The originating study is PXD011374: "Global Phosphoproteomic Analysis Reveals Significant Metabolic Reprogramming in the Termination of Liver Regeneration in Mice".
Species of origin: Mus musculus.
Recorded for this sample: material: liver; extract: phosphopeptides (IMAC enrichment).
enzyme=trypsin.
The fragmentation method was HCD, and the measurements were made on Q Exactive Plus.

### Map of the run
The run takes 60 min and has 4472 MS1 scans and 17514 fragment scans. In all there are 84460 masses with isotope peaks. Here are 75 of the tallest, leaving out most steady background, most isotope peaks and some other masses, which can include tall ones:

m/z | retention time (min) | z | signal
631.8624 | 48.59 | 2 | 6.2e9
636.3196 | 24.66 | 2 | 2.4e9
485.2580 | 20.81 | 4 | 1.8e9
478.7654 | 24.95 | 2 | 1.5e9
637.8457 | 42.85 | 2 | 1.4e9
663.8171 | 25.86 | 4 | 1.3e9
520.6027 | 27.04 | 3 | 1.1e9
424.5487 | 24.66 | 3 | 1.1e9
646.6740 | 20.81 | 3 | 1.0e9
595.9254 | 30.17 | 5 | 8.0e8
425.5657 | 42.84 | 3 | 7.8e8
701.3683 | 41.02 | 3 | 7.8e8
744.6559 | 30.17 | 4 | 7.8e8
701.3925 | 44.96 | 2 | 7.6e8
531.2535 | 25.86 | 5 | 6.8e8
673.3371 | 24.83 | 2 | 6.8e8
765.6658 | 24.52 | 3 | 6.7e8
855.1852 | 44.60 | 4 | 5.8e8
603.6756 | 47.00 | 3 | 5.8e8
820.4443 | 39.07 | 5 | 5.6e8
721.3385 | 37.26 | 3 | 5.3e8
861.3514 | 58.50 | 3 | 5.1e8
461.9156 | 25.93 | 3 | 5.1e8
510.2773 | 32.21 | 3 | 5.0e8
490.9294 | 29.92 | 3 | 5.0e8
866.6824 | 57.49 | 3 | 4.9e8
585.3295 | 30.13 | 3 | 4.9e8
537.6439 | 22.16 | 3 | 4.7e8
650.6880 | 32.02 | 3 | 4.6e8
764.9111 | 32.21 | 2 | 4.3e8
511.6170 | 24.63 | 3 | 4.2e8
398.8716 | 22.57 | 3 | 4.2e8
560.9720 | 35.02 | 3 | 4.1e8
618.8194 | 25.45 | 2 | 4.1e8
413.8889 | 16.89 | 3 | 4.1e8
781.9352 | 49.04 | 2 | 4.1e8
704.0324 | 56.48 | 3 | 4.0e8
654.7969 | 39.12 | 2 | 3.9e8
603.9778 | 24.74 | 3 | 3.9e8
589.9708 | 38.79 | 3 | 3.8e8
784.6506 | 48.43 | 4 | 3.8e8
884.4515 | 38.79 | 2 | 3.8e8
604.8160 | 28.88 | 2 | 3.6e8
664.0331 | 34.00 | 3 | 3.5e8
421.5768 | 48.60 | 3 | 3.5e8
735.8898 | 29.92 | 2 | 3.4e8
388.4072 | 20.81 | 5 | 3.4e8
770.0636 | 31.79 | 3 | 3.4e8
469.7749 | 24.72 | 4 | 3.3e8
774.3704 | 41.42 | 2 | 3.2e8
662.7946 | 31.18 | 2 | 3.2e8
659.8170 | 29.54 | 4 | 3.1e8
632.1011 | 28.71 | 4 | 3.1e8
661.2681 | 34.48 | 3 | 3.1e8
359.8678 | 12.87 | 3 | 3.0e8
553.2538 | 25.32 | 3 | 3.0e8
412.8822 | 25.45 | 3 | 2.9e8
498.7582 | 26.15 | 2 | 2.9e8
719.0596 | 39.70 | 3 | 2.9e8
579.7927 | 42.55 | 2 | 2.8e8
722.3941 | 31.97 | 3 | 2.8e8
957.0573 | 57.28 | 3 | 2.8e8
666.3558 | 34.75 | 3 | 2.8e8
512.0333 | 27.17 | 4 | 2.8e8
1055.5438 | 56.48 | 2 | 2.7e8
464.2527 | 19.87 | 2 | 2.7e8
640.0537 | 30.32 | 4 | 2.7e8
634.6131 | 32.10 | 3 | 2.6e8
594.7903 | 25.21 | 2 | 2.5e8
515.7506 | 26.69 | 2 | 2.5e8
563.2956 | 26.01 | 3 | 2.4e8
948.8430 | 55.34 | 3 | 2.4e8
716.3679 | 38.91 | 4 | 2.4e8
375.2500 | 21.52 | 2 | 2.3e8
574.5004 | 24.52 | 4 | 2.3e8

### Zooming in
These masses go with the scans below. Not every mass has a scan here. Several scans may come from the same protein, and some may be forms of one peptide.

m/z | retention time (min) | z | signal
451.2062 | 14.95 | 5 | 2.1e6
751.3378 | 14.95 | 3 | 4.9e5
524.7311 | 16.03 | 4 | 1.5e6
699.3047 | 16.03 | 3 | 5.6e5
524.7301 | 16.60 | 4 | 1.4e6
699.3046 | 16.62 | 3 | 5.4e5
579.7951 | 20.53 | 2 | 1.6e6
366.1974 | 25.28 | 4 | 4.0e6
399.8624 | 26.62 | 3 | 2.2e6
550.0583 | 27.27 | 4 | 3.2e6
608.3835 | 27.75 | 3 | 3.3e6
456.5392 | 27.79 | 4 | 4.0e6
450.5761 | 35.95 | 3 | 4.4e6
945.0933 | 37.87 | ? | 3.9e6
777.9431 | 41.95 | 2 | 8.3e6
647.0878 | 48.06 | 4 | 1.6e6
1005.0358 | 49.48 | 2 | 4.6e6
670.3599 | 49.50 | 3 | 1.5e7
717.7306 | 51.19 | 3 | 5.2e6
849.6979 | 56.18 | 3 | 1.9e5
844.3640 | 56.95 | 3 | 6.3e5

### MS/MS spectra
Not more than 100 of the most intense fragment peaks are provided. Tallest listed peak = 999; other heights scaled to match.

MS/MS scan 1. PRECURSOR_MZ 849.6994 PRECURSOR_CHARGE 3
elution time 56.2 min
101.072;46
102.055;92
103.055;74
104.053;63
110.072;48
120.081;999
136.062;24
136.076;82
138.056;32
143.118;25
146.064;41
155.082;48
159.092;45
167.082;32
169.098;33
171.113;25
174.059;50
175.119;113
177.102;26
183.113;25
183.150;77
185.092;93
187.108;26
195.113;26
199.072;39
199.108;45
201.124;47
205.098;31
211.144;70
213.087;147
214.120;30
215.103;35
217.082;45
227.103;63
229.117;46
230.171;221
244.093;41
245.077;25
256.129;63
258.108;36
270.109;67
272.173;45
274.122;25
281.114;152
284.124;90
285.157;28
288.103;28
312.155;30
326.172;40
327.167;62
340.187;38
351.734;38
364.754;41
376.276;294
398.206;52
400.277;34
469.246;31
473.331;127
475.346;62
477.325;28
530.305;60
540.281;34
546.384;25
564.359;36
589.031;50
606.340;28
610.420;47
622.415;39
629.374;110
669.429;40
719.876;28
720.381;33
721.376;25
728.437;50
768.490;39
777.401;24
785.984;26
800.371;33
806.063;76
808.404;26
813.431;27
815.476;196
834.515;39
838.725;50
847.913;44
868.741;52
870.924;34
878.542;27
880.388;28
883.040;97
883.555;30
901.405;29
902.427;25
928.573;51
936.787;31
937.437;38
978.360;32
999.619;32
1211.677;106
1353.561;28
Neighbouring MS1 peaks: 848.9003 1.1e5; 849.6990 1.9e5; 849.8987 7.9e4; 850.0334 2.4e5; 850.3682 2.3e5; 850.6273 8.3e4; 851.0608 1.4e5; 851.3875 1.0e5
Peptide: [Acetyl]-MNSSSS[Phospho]TM[Oxidation]NEEPDALSVVNQLR
Confidence in the match: 0.20
Lower-ranked matches: [Acetyl]-MNSSS[Phospho]STM[Oxidation]NEEPDALSVVNQLR (0.20); [Acetyl]-MNSS[Phospho]SSTM[Oxidation]NEEPDALSVVNQLR (0.20); [Acetyl]-MNS[Phospho]SSSTM[Oxidation]NEEPDALSVVNQLR (0.15); something else (0.25)
Localization is not certain.
Peak annotations (best match):
immonium Q	101.072
immonium E	102.055
immonium M	104.053
a(1)	146.064
b(1)	174.059
y(1)	175.119
b(2)	288.103
y(4)	530.305
y(11)++	606.340
y(5)	629.374
y(6)	728.437
y(7)	815.476
y(11)	1211.677

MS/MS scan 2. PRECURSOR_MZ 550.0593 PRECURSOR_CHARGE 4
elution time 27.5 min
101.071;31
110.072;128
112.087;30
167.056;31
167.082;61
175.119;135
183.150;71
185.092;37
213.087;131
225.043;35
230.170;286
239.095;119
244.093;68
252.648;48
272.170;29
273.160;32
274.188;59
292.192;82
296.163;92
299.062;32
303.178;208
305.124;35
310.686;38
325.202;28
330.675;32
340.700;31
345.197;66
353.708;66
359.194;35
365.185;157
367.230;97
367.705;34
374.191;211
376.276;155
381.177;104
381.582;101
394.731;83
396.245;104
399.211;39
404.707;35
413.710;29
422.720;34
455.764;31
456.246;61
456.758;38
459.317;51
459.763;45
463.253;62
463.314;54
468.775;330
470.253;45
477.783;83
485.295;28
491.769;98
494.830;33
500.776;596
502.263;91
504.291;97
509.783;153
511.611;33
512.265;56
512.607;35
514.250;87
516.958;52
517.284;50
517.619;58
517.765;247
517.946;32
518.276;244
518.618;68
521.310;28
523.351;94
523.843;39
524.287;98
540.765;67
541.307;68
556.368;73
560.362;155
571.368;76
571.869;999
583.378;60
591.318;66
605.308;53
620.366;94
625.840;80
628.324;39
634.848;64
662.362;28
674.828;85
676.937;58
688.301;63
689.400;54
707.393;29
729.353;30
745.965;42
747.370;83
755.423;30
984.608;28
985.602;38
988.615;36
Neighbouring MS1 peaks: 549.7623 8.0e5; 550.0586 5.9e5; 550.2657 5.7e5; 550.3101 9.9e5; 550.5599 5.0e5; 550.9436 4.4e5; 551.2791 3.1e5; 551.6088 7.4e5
Peptide: [TMT6plex]-HHSSS[Phospho]PLPGAK[TMT6plex]PSK[TMT6plex]
Confidence in the match: 0.60
Lower-ranked matches: [TMT6plex]-HHSS[Phospho]SPLPGAK[TMT6plex]PSK[TMT6plex] (0.40)
Localization is not certain.
Peak annotations (best match):
immonium H	110.072
whole tag	230.170
b(2)++	252.648
y(3)-NH3++	272.170
b(3)++	296.163
b(4)-H2O++	330.675
b(1)	367.230
b(5)-H3PO4++	374.191
y(1)	376.276
y(7)+++	381.582
b(6)-H3PO4++	422.720
y(4)++	459.317
y(2)	463.314
y(5)++	494.830
b(2)	504.291
y(3)	560.362
y(7)++	571.869
internal-PGAK[TMT6plex]	583.378
b(3)	591.318
y(9)++	676.937
b(5)-H3PO4	747.370

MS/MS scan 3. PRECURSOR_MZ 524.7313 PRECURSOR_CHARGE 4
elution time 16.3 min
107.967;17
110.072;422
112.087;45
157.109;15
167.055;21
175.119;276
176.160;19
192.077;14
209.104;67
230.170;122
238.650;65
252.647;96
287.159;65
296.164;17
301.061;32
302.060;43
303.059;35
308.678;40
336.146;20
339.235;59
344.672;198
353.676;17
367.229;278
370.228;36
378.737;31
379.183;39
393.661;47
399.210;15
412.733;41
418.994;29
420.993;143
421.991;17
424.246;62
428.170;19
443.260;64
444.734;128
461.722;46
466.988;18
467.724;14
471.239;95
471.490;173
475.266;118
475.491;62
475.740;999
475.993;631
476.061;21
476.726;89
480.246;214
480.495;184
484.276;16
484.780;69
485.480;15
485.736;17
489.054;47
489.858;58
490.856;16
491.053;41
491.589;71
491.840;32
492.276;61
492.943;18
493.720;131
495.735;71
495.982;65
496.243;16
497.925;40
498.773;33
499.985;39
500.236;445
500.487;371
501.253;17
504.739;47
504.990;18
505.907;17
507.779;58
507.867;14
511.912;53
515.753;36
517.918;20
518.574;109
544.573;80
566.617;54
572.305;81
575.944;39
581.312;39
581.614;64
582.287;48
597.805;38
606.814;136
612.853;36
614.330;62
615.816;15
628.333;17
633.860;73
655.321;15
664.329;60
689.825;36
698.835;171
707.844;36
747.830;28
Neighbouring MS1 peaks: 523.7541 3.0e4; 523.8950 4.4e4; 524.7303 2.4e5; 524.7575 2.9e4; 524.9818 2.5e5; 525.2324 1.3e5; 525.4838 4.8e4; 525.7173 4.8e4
Peptide: [TMT6plex]-HHS[Phospho]DS[Phospho]EEEK[TMT6plex]SHR
Confidence in the match: 0.99
Peak annotations:
immonium H	110.072
immonium R-NH3	112.087
y(1)-H2O	157.109
y(1)	175.119
whole tag	230.170
b(2)++	252.647
b(3)-H3PO4++	287.159
b(3)++	336.146
a(1)	339.235
b(4)-H3PO4++	344.672
b(1)	367.229
y(4)-NH3++	370.228
y(4)++	378.737
b(4)++	393.661
y(3)	399.210
b(5)-H3PO4++	428.170
y(5)++	443.260
y(6)-H2O++	498.773
p-H3PO4++++	500.236
p-H3PO4++++ M+1	500.487
y(6)++	507.779
y(7)++	572.305
y(8)-H3PO4++	606.814
y(9)-H3PO4++	664.329
y(10)-H3PO4++	747.830

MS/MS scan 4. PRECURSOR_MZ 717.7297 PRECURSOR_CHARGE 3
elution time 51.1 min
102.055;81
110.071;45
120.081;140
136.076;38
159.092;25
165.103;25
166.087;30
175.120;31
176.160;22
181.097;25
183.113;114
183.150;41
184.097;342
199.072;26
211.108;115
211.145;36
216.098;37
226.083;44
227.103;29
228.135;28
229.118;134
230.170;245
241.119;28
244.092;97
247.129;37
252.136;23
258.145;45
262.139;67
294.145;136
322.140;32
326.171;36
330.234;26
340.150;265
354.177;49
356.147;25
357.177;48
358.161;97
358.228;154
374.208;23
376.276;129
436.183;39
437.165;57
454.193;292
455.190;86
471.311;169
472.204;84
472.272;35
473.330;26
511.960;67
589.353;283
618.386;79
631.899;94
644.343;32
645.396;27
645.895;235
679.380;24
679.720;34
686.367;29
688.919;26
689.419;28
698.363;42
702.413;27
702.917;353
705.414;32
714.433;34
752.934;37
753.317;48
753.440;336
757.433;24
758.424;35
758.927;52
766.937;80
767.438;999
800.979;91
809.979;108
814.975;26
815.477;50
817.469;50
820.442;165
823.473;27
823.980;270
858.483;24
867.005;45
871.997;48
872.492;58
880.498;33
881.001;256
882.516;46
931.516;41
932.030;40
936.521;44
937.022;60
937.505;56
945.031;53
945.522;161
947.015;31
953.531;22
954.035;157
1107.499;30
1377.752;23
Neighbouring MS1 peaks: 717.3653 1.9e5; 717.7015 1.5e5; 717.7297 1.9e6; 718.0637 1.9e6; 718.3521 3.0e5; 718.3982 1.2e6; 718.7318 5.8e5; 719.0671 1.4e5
Peptide: not identified

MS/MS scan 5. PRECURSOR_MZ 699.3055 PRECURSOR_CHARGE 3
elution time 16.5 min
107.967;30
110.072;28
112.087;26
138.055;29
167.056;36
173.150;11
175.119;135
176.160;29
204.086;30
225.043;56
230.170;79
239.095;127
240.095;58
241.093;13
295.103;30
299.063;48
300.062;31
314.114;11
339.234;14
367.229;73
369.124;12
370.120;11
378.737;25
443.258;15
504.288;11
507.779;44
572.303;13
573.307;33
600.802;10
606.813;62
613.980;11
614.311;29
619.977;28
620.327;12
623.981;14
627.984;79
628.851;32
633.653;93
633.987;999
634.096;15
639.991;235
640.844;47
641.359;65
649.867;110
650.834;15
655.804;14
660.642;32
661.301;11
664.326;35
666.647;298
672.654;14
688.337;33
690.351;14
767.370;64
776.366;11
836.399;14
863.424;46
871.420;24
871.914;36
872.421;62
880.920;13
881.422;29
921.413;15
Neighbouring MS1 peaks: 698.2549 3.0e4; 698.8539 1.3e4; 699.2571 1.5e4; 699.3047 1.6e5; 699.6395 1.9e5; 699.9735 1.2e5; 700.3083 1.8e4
Same neutral mass as scan 3, at another charge and at about the same time. Recurring here: scan 3's b(1), y(1), y(4)++, y(5)++, y(6)++ and y(7)++.
Peptide: [TMT6plex]-HHS[Phospho]DS[Phospho]EEEK[TMT6plex]SHR
Confidence in the match: 0.99
Peak annotations:
immonium H	110.072
immonium R-NH3	112.087
y(1)	175.119
whole tag	230.170
a(1)	339.234
b(1)	367.229
y(4)++	378.737
y(5)++	443.258
b(2)	504.288
y(6)++	507.779
y(7)++	572.303
b(3)-H3PO4	573.307
y(8)-H3PO4++	606.813
y(8)++	655.804
y(9)-H3PO4++	664.326
p-H3PO4+++	666.647
b(4)-H3PO4	688.337

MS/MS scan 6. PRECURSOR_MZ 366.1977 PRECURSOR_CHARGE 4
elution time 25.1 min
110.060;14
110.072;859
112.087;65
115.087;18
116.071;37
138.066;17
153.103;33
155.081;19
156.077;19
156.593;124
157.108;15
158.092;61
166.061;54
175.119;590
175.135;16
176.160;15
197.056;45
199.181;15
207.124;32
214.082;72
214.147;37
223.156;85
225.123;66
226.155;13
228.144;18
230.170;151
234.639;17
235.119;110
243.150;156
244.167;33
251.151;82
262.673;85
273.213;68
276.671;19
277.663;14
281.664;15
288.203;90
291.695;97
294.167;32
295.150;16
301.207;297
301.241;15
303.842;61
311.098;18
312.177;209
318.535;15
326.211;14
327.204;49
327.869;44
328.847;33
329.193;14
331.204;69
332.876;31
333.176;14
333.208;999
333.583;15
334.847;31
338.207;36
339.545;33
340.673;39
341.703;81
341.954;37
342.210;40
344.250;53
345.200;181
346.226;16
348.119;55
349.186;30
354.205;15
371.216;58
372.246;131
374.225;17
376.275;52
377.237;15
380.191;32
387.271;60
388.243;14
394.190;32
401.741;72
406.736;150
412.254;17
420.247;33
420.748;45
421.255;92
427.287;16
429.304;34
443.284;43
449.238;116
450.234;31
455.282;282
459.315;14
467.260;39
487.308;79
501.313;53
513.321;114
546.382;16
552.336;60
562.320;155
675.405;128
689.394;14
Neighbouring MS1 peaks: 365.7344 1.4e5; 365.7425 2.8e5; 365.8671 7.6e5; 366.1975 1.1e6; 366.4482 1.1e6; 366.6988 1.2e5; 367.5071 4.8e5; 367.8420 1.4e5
Peptide: [TMT6plex]-AAT[Phospho]PHLLHHR
Confidence in the match: 0.99
Peak annotations:
immonium H	110.072
immonium R-NH3	112.087
y(2)++	156.593
y(1)-H2O	157.108
y(1)-NH3	158.092
y(1)	175.119
internal-PH-CO	207.124
internal-HL-CO	223.156
y(3)++	225.123
whole tag	230.170
internal-PH	235.119
internal-HL	251.151
a(1)	273.213
y(4)++	281.664
y(2)-H2O	294.167
y(2)-NH3	295.150
b(1)	301.207
y(7)+++	303.842
y(2)	312.177
y(5)++	338.207
p-H3PO4++++	341.703
p-H3PO4++++ M+1	341.954
a(2)	344.250
b(5)-H3PO4++	345.200
b(2)	372.246
b(5)++	394.190
b(6)-H3PO4++	401.741
y(6)++	406.736
y(3)	449.238
b(3)-H3PO4	455.282
b(4)-H3PO4	552.336
y(4)	562.320
y(5)	675.405
b(5)-H3PO4	689.394

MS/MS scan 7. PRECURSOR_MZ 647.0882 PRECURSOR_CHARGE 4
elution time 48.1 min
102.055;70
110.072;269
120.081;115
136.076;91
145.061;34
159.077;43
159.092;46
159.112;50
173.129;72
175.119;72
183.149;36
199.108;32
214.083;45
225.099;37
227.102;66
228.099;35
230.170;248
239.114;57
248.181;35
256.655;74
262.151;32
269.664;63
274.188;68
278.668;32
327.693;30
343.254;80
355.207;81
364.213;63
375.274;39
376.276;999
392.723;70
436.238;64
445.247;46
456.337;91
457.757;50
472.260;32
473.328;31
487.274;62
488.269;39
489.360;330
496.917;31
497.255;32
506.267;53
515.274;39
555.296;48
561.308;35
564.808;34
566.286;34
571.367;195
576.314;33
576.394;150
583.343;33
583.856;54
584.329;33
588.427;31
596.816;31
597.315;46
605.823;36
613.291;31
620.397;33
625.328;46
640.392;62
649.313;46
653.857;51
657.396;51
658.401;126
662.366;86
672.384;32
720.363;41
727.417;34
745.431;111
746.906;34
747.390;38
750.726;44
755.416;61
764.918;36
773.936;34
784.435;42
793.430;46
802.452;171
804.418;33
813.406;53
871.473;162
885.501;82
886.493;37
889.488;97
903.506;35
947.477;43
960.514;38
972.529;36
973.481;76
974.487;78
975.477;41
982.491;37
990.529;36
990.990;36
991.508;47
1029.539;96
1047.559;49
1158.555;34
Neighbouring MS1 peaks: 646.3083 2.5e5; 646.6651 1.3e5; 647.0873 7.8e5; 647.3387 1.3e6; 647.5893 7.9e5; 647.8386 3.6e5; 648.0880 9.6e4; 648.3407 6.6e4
Peptide: [TMT6plex]-LIDSSGSASVLTHSSS[Phospho]GNSLK[TMT6plex]
Confidence in the match: 0.40
Lower-ranked matches: [TMT6plex]-LIDSSGSASVLTHSS[Phospho]SGNSLK[TMT6plex] (0.35); [TMT6plex]-LIDSSGSASVLTHS[Phospho]SSGNSLK[TMT6plex] (0.20)
Localization is not certain.
Peak annotations (best match):
immonium H	110.072
internal-SG	145.061
internal-SA	159.077
internal-HS	225.099
whole tag	230.170
internal-TH	239.114
b(1)	343.254
y(1)	376.276
b(2)	456.337
y(2)	489.360
y(14)+++	566.286
b(3)	571.367
y(3)	576.394
y(9)++	613.291
b(4)-H2O	640.392
b(4)	658.401
y(11)++	720.363
b(5)-H2O	727.417
b(5)	745.431
b(6)-H2O	784.435
b(6)	802.452
y(13)-H2O++	804.418
y(13)++	813.406
b(7)-H2O	871.473
b(7)	889.488
y(7)-H3PO4	903.506
b(8)	960.514
y(8)-H3PO4	990.529
b(9)-H2O	1029.539
b(9)	1047.559

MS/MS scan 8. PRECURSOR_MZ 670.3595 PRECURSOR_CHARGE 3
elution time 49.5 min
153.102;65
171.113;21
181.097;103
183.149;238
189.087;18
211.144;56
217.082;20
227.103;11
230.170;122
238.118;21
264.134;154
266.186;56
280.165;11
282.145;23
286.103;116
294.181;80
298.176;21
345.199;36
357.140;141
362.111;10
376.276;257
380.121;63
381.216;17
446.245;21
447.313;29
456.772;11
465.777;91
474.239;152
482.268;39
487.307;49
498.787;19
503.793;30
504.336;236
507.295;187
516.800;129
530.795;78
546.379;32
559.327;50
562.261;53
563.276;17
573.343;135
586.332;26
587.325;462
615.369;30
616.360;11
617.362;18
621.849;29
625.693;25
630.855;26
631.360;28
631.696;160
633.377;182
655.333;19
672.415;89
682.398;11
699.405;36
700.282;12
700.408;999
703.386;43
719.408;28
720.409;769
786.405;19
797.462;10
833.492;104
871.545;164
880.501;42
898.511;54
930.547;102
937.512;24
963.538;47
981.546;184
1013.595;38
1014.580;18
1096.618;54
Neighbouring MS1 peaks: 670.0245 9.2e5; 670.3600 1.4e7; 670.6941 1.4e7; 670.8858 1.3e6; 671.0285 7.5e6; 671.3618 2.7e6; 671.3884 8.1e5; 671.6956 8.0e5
Peptide: [TMT6plex]-DEILPTT[Phospho]PISEQK[TMT6plex]
Confidence in the match: 0.98
Peak annotations:
internal-LP-CO	183.149
internal-SE-CO	189.087
internal-LP	211.144
internal-SE	217.082
whole tag	230.170
internal-PIS-H2O	280.165
internal-PIS	298.176
b(1)	345.199
internal-PTT[Phospho]-H2O	362.111
y(1)	376.276
internal-PTT[Phospho]	380.121
a(2)	446.245
y(6)-H2O++	456.772
y(6)++	465.777
b(2)	474.239
y(2)-NH3	487.307
y(2)	504.336
y(7)-H3PO4++	507.295
a(3)	559.327
b(3)	587.325
y(3)-H2O	615.369
y(3)	633.377
y(9)++	655.333
a(4)	672.415
b(4)-H2O	682.398
b(4)	700.408
y(4)-NH3	703.386
y(4)	720.409
b(5)	797.462
y(5)	833.492
b(6)-H2O	880.501
b(6)	898.511
y(6)	930.547
b(7)-H3PO4	981.546

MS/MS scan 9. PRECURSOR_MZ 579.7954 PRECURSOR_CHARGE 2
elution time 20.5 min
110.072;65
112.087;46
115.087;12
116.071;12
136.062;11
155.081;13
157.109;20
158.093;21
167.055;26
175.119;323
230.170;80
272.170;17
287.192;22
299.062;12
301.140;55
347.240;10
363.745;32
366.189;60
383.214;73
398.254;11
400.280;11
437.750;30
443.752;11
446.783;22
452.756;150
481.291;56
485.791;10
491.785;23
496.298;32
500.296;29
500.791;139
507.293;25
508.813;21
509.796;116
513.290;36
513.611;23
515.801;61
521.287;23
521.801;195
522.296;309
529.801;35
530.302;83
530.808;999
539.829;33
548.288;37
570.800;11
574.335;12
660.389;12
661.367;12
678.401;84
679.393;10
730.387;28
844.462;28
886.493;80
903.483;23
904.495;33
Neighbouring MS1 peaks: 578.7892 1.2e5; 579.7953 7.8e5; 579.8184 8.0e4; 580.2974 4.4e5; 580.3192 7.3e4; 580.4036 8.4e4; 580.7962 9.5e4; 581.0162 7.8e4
Peptide: [TMT6plex]-GLSSSS[Phospho]RR
Confidence in the match: 0.80
Lower-ranked matches: [TMT6plex]-GLSSS[Phospho]SRR (0.15)
Localization is not certain.
Peak annotations (best match):
immonium R-NH3	112.087
y(1)-H2O	157.109
y(1)-NH3	158.093
y(1)	175.119
whole tag	230.170
b(1)	287.192
b(2)	400.280
b(7)-H3PO4++	443.752
p-H3PO4++	530.808
p-H2O++	570.800
b(4)	574.335
b(5)	661.367
b(6)-H3PO4	730.387
b(7)-H3PO4	886.493

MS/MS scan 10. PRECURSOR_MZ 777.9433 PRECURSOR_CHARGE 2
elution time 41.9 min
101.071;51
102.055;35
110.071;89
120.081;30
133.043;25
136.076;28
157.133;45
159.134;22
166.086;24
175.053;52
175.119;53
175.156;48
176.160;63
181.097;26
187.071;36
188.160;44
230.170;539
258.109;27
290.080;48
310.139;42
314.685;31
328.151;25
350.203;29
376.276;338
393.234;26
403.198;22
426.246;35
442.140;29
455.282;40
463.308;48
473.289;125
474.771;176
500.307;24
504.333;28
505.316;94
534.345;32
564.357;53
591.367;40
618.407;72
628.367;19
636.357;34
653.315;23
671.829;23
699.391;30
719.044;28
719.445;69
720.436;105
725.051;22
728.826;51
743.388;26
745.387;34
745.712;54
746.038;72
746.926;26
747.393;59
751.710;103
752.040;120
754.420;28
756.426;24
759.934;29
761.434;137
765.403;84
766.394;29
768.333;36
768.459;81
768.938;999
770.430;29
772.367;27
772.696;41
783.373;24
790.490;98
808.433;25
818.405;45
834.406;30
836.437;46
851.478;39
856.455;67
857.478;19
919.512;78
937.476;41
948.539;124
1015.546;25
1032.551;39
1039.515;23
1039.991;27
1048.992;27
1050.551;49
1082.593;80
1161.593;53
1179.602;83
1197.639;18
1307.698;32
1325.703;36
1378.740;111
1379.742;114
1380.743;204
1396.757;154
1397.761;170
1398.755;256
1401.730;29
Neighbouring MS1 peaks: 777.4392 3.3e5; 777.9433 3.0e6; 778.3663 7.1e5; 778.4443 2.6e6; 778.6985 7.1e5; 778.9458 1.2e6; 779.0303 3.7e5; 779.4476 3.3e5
Peptide: none found

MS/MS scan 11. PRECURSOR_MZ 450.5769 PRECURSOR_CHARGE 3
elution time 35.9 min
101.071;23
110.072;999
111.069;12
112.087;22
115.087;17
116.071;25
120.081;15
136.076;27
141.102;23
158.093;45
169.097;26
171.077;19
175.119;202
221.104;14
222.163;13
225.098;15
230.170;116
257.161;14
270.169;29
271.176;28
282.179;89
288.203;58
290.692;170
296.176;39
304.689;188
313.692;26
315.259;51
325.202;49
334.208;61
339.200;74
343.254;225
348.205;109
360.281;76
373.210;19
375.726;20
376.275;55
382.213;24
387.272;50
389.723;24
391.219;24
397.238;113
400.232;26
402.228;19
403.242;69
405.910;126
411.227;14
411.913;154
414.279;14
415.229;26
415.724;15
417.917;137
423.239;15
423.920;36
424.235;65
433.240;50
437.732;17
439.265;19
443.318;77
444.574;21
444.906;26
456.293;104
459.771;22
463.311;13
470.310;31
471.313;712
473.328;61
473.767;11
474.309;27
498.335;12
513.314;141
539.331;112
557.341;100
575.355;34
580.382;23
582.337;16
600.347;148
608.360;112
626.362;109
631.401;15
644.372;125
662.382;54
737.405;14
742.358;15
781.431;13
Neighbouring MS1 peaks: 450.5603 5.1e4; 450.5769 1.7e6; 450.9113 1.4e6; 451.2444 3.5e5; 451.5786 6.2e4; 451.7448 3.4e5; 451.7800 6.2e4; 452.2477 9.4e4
Peptide: [TMT6plex]-LQHS[Phospho]TSVLR
Confidence in the match: 0.45
Lower-ranked matches: [TMT6plex]-LQHSTS[Phospho]VLR (0.30); [TMT6plex]-LQHST[Phospho]SVLR (0.25)
Localization is not certain.
Peak annotations (best match):
immonium Q	101.071
immonium H	110.072
immonium R-NH3	112.087
y(1)-NH3	158.093
y(1)	175.119
whole tag	230.170
y(2)-NH3	271.176
y(2)	288.203
b(3)-NH3++	296.176
b(3)++	304.689
a(1)	315.259
b(4)-H3PO4++	339.200
b(1)	343.254
y(3)	387.272
b(5)-H3PO4++	389.723
y(7)-H3PO4++	391.219
p-H3PO4+++	417.917
b(6)-H3PO4++	433.240
a(2)	443.318
p-H2O+++	444.574
p-NH3+++	444.906
y(4)-H2O	456.293
b(2)	471.313
y(4)	474.309
y(5)-H2O	557.341
y(5)	575.355
a(3)	580.382
y(6)-H3PO4	644.372
y(6)	742.358
y(7)-H3PO4	781.431

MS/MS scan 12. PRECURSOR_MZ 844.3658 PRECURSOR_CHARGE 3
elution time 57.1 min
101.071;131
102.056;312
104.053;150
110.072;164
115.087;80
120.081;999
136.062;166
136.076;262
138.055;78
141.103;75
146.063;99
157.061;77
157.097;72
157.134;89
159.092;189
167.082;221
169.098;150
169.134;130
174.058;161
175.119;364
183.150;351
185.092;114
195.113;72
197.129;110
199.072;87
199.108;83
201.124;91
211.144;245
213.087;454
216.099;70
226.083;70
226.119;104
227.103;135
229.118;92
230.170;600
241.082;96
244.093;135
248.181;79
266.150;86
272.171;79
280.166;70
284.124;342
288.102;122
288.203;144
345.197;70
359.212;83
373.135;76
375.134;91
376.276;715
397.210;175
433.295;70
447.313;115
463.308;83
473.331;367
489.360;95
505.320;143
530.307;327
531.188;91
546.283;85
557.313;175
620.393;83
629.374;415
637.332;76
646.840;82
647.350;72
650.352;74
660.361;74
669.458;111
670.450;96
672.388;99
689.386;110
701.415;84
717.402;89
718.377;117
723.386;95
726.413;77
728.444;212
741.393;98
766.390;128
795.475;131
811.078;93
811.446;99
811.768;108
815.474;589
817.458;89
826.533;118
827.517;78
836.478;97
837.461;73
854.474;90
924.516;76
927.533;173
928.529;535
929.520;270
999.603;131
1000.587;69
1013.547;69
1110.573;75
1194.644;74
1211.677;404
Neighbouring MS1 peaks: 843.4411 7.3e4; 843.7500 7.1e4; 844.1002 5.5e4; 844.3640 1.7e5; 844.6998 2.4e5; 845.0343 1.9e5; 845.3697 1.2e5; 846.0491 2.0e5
Peptide: [Acetyl]-MNSS[Phospho]SSTMNEEPDALSVVNQLR
Confidence in the match: 0.40
Lower-ranked matches: [Acetyl]-MNSSS[Phospho]STMNEEPDALSVVNQLR (0.35); [Acetyl]-MNSSSS[Phospho]TMNEEPDALSVVNQLR (0.15); [Acetyl]-MNSSSST[Phospho]MNEEPDALSVVNQLR (0.10)
Localization is not certain.
Peak annotations (best match):
immonium Q	101.071
immonium E	102.056
immonium M	104.053
a(1)	146.063
b(1)	174.058
y(1)	175.119
internal-PDA	284.124
b(2)	288.102
y(2)	288.203
internal-NEE	373.135
b(3)	375.134
internal-PDAL	397.210
y(4)	530.307
b(5)-H3PO4	531.188
y(5)	629.374
y(6)	728.444
y(7)	815.474
y(9)	999.603
y(11)-NH3	1194.644
y(11)	1211.677

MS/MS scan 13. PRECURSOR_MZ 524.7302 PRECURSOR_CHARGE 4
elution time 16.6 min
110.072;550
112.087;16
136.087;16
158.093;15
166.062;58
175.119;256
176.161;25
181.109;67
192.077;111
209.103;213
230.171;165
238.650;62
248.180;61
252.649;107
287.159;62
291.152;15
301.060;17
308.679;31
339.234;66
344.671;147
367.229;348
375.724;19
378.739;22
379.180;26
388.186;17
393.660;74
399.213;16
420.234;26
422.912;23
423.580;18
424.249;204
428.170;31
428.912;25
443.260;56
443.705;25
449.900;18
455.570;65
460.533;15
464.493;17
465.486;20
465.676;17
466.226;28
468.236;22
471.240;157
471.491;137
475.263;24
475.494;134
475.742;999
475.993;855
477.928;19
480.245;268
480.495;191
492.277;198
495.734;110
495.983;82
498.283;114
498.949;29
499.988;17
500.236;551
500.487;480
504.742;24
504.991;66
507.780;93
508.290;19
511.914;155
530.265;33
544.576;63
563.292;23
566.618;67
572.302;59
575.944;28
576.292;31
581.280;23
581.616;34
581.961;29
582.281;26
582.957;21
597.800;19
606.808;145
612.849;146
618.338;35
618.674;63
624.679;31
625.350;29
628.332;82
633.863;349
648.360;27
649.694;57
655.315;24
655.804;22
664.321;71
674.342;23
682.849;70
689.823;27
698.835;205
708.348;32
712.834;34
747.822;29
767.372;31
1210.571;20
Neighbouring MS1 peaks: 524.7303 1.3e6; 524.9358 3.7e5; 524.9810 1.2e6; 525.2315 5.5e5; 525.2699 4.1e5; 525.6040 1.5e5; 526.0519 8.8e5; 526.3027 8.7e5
Same neutral mass as scan 5, at another charge and at about the same time. The peaks in common include that scan's b(1), y(1), y(4)++, y(5)++, y(6)++, y(7)++ and y(8)++.
Peptide: [TMT6plex]-HHS[Phospho]DS[Phospho]EEEK[TMT6plex]SHR
Confidence in the match: 0.99
Peak annotations:
immonium H	110.072
immonium R-NH3	112.087
y(1)-NH3	158.093
y(1)	175.119
whole tag	230.171
b(2)++	252.649
b(3)-H3PO4++	287.159
a(1)	339.234
b(4)-H3PO4++	344.671
b(1)	367.229
y(4)++	378.739
b(4)++	393.660
y(3)	399.213
b(5)-H3PO4++	428.170
y(5)++	443.260
p-H3PO4++++	500.236
p-H3PO4++++ M+1	500.487
y(6)++	507.780
y(7)-H2O++	563.292
y(7)++	572.302
y(8)-H3PO4++	606.808
y(8)++	655.804
y(9)-H3PO4++	664.321
y(10)-H3PO4++	747.822

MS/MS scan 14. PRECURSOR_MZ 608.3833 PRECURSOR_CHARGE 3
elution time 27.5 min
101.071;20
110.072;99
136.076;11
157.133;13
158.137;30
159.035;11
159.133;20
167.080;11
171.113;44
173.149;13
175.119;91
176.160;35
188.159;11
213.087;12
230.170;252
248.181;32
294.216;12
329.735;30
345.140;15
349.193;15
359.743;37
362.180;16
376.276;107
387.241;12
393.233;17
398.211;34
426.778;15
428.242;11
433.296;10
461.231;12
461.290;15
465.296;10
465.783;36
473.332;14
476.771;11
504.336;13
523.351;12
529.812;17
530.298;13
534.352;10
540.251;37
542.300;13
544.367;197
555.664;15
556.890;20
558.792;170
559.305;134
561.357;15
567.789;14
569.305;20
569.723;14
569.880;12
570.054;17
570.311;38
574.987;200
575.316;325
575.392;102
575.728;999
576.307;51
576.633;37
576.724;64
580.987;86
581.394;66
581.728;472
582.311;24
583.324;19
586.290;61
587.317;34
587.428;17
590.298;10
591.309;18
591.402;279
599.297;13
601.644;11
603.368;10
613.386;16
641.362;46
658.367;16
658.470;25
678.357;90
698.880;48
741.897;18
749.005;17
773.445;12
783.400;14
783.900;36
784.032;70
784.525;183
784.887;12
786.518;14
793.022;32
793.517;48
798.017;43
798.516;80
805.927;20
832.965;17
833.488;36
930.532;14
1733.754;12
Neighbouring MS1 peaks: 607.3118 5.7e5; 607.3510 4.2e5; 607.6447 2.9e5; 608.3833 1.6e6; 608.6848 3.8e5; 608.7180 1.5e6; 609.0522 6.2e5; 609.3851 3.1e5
Peptide: [TMT6plex]-K[TMT6plex]APK[TMT6plex]S[Phospho]PAK[TMT6plex]
Confidence in the match: 0.95
Peak annotations:
whole tag	230.170
b(1)++	294.216
b(2)++	329.735
y(1)	376.276
y(6)-H3PO4++	534.352
y(3)	544.367
b(4)++	556.890
y(7)-H3PO4++	569.880
p-H3PO4+++	575.728
b(1)	587.428
b(5)-H3PO4++	591.402
y(4)-H3PO4	613.386
b(2)	658.470

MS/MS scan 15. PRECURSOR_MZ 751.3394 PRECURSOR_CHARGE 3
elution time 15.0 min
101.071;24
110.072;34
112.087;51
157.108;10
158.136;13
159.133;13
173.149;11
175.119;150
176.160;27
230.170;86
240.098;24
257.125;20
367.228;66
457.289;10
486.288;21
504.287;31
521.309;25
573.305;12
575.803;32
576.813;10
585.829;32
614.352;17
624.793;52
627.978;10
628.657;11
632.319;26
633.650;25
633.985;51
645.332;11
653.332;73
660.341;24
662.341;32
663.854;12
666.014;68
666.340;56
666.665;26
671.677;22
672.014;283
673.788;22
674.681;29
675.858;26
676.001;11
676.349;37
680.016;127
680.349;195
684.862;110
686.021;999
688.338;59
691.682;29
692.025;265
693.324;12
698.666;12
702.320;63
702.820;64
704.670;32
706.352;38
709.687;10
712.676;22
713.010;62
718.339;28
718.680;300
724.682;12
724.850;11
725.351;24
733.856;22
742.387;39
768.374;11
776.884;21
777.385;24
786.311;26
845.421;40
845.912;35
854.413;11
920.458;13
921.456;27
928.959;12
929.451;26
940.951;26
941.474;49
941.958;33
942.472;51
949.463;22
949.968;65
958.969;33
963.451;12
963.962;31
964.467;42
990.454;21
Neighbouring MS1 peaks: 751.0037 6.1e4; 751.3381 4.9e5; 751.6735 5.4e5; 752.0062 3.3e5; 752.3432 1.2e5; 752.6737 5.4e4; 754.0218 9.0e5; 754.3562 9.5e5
Against scan 3, this peptide measures about 156.10 Da heavier. Shared peaks include that scan's b(1) and y(1). Shifted by that mass, divided by the ion's charge: scan 3's y(5)++ to 521.309 (y(6)++ here), y(6)++ to 585.829 (y(7)++ here).
Peptide: [TMT6plex]-HHS[Phospho]DS[Phospho]EEEK[TMT6plex]SHRR
Confidence in the match: 0.95
Lower-ranked matches: [TMT6plex]-HHS[Phospho]DSEEEK[TMT6plex]S[Phospho]HRR (0.05)
Localization is not certain.
Peak annotations (best match):
immonium H	110.072
immonium R-NH3	112.087
y(1)-H2O	157.108
y(1)	175.119
whole tag	230.170
b(1)	367.228
b(2)	504.287
y(6)++	521.309
b(3)-H3PO4	573.305
y(7)++	585.829
y(9)-H3PO4++	684.862
b(4)-H3PO4	688.338
p-H3PO4+++	718.680
y(9)-H2O++	724.850
y(9)++	733.856
b(4)	786.311
b(12)-H3PO4++	990.454

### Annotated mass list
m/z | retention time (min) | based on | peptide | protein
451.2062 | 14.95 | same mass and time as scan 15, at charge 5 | [TMT6plex]-HHS[Phospho]DS[Phospho]EEEK[TMT6plex]SHRR (site uncertain) | Zc3h4
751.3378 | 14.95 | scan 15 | [TMT6plex]-HHS[Phospho]DS[Phospho]EEEK[TMT6plex]SHRR (site uncertain) | Zc3h4
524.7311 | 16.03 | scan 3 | [TMT6plex]-HHS[Phospho]DS[Phospho]EEEK[TMT6plex]SHR | Zc3h4
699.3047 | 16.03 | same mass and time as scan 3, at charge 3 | [TMT6plex]-HHS[Phospho]DS[Phospho]EEEK[TMT6plex]SHR | Zc3h4
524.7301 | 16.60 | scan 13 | [TMT6plex]-HHS[Phospho]DS[Phospho]EEEK[TMT6plex]SHR | Zc3h4
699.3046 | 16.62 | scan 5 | [TMT6plex]-HHS[Phospho]DS[Phospho]EEEK[TMT6plex]SHR | Zc3h4
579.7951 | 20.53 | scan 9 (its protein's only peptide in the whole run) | [TMT6plex]-GLSSSS[Phospho]RR (site uncertain) | Bin2 (rests on one peptide)
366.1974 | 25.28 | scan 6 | [TMT6plex]-AAT[Phospho]PHLLHHR | Zc3h4
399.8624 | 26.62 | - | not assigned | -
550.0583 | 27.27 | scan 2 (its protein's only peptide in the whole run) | [TMT6plex]-HHSSS[Phospho]PLPGAK[TMT6plex]PSK[TMT6plex] (site uncertain) | Kansl3 (rests on one peptide)
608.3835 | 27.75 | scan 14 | [TMT6plex]-K[TMT6plex]APK[TMT6plex]S[Phospho]PAK[TMT6plex] | H1-4
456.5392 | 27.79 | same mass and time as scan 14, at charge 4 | [TMT6plex]-K[TMT6plex]APK[TMT6plex]S[Phospho]PAK[TMT6plex] | H1-4
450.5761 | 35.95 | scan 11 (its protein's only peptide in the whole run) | [TMT6plex]-LQHS[Phospho]TSVLR (site uncertain) | Iqsec1 (rests on one peptide)
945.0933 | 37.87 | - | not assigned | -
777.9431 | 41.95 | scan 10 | not assigned | -
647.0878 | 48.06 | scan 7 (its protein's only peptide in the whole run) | [TMT6plex]-LIDSSGSASVLTHSSS[Phospho]GNSLK[TMT6plex] (site uncertain) | Osbpl9 (rests on one peptide)
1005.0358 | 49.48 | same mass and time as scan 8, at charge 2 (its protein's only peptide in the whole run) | [TMT6plex]-DEILPTT[Phospho]PISEQK[TMT6plex] | Rps3 (rests on one peptide)
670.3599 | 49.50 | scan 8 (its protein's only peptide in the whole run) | [TMT6plex]-DEILPTT[Phospho]PISEQK[TMT6plex] | Rps3 (rests on one peptide)
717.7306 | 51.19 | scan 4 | not assigned | -
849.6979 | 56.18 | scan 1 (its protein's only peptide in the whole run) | [Acetyl]-MNSSSS[Phospho]TM[Oxidation]NEEPDALSVVNQLR (only a guess) | Armc1, if the peptide is right (rests on one peptide)
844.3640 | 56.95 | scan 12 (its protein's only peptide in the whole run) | [Acetyl]-MNSS[Phospho]SSTMNEEPDALSVVNQLR (site uncertain) | Armc1 (rests on one peptide)

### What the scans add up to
- Scans 3, 5, 6, 13 and 15: 3 peptides of Zinc finger CCCH domain-containing protein 4 (Zc3h4, Q6ZPZ3). These scans cover residues 38-47 and 90-102 of its 1304 residues.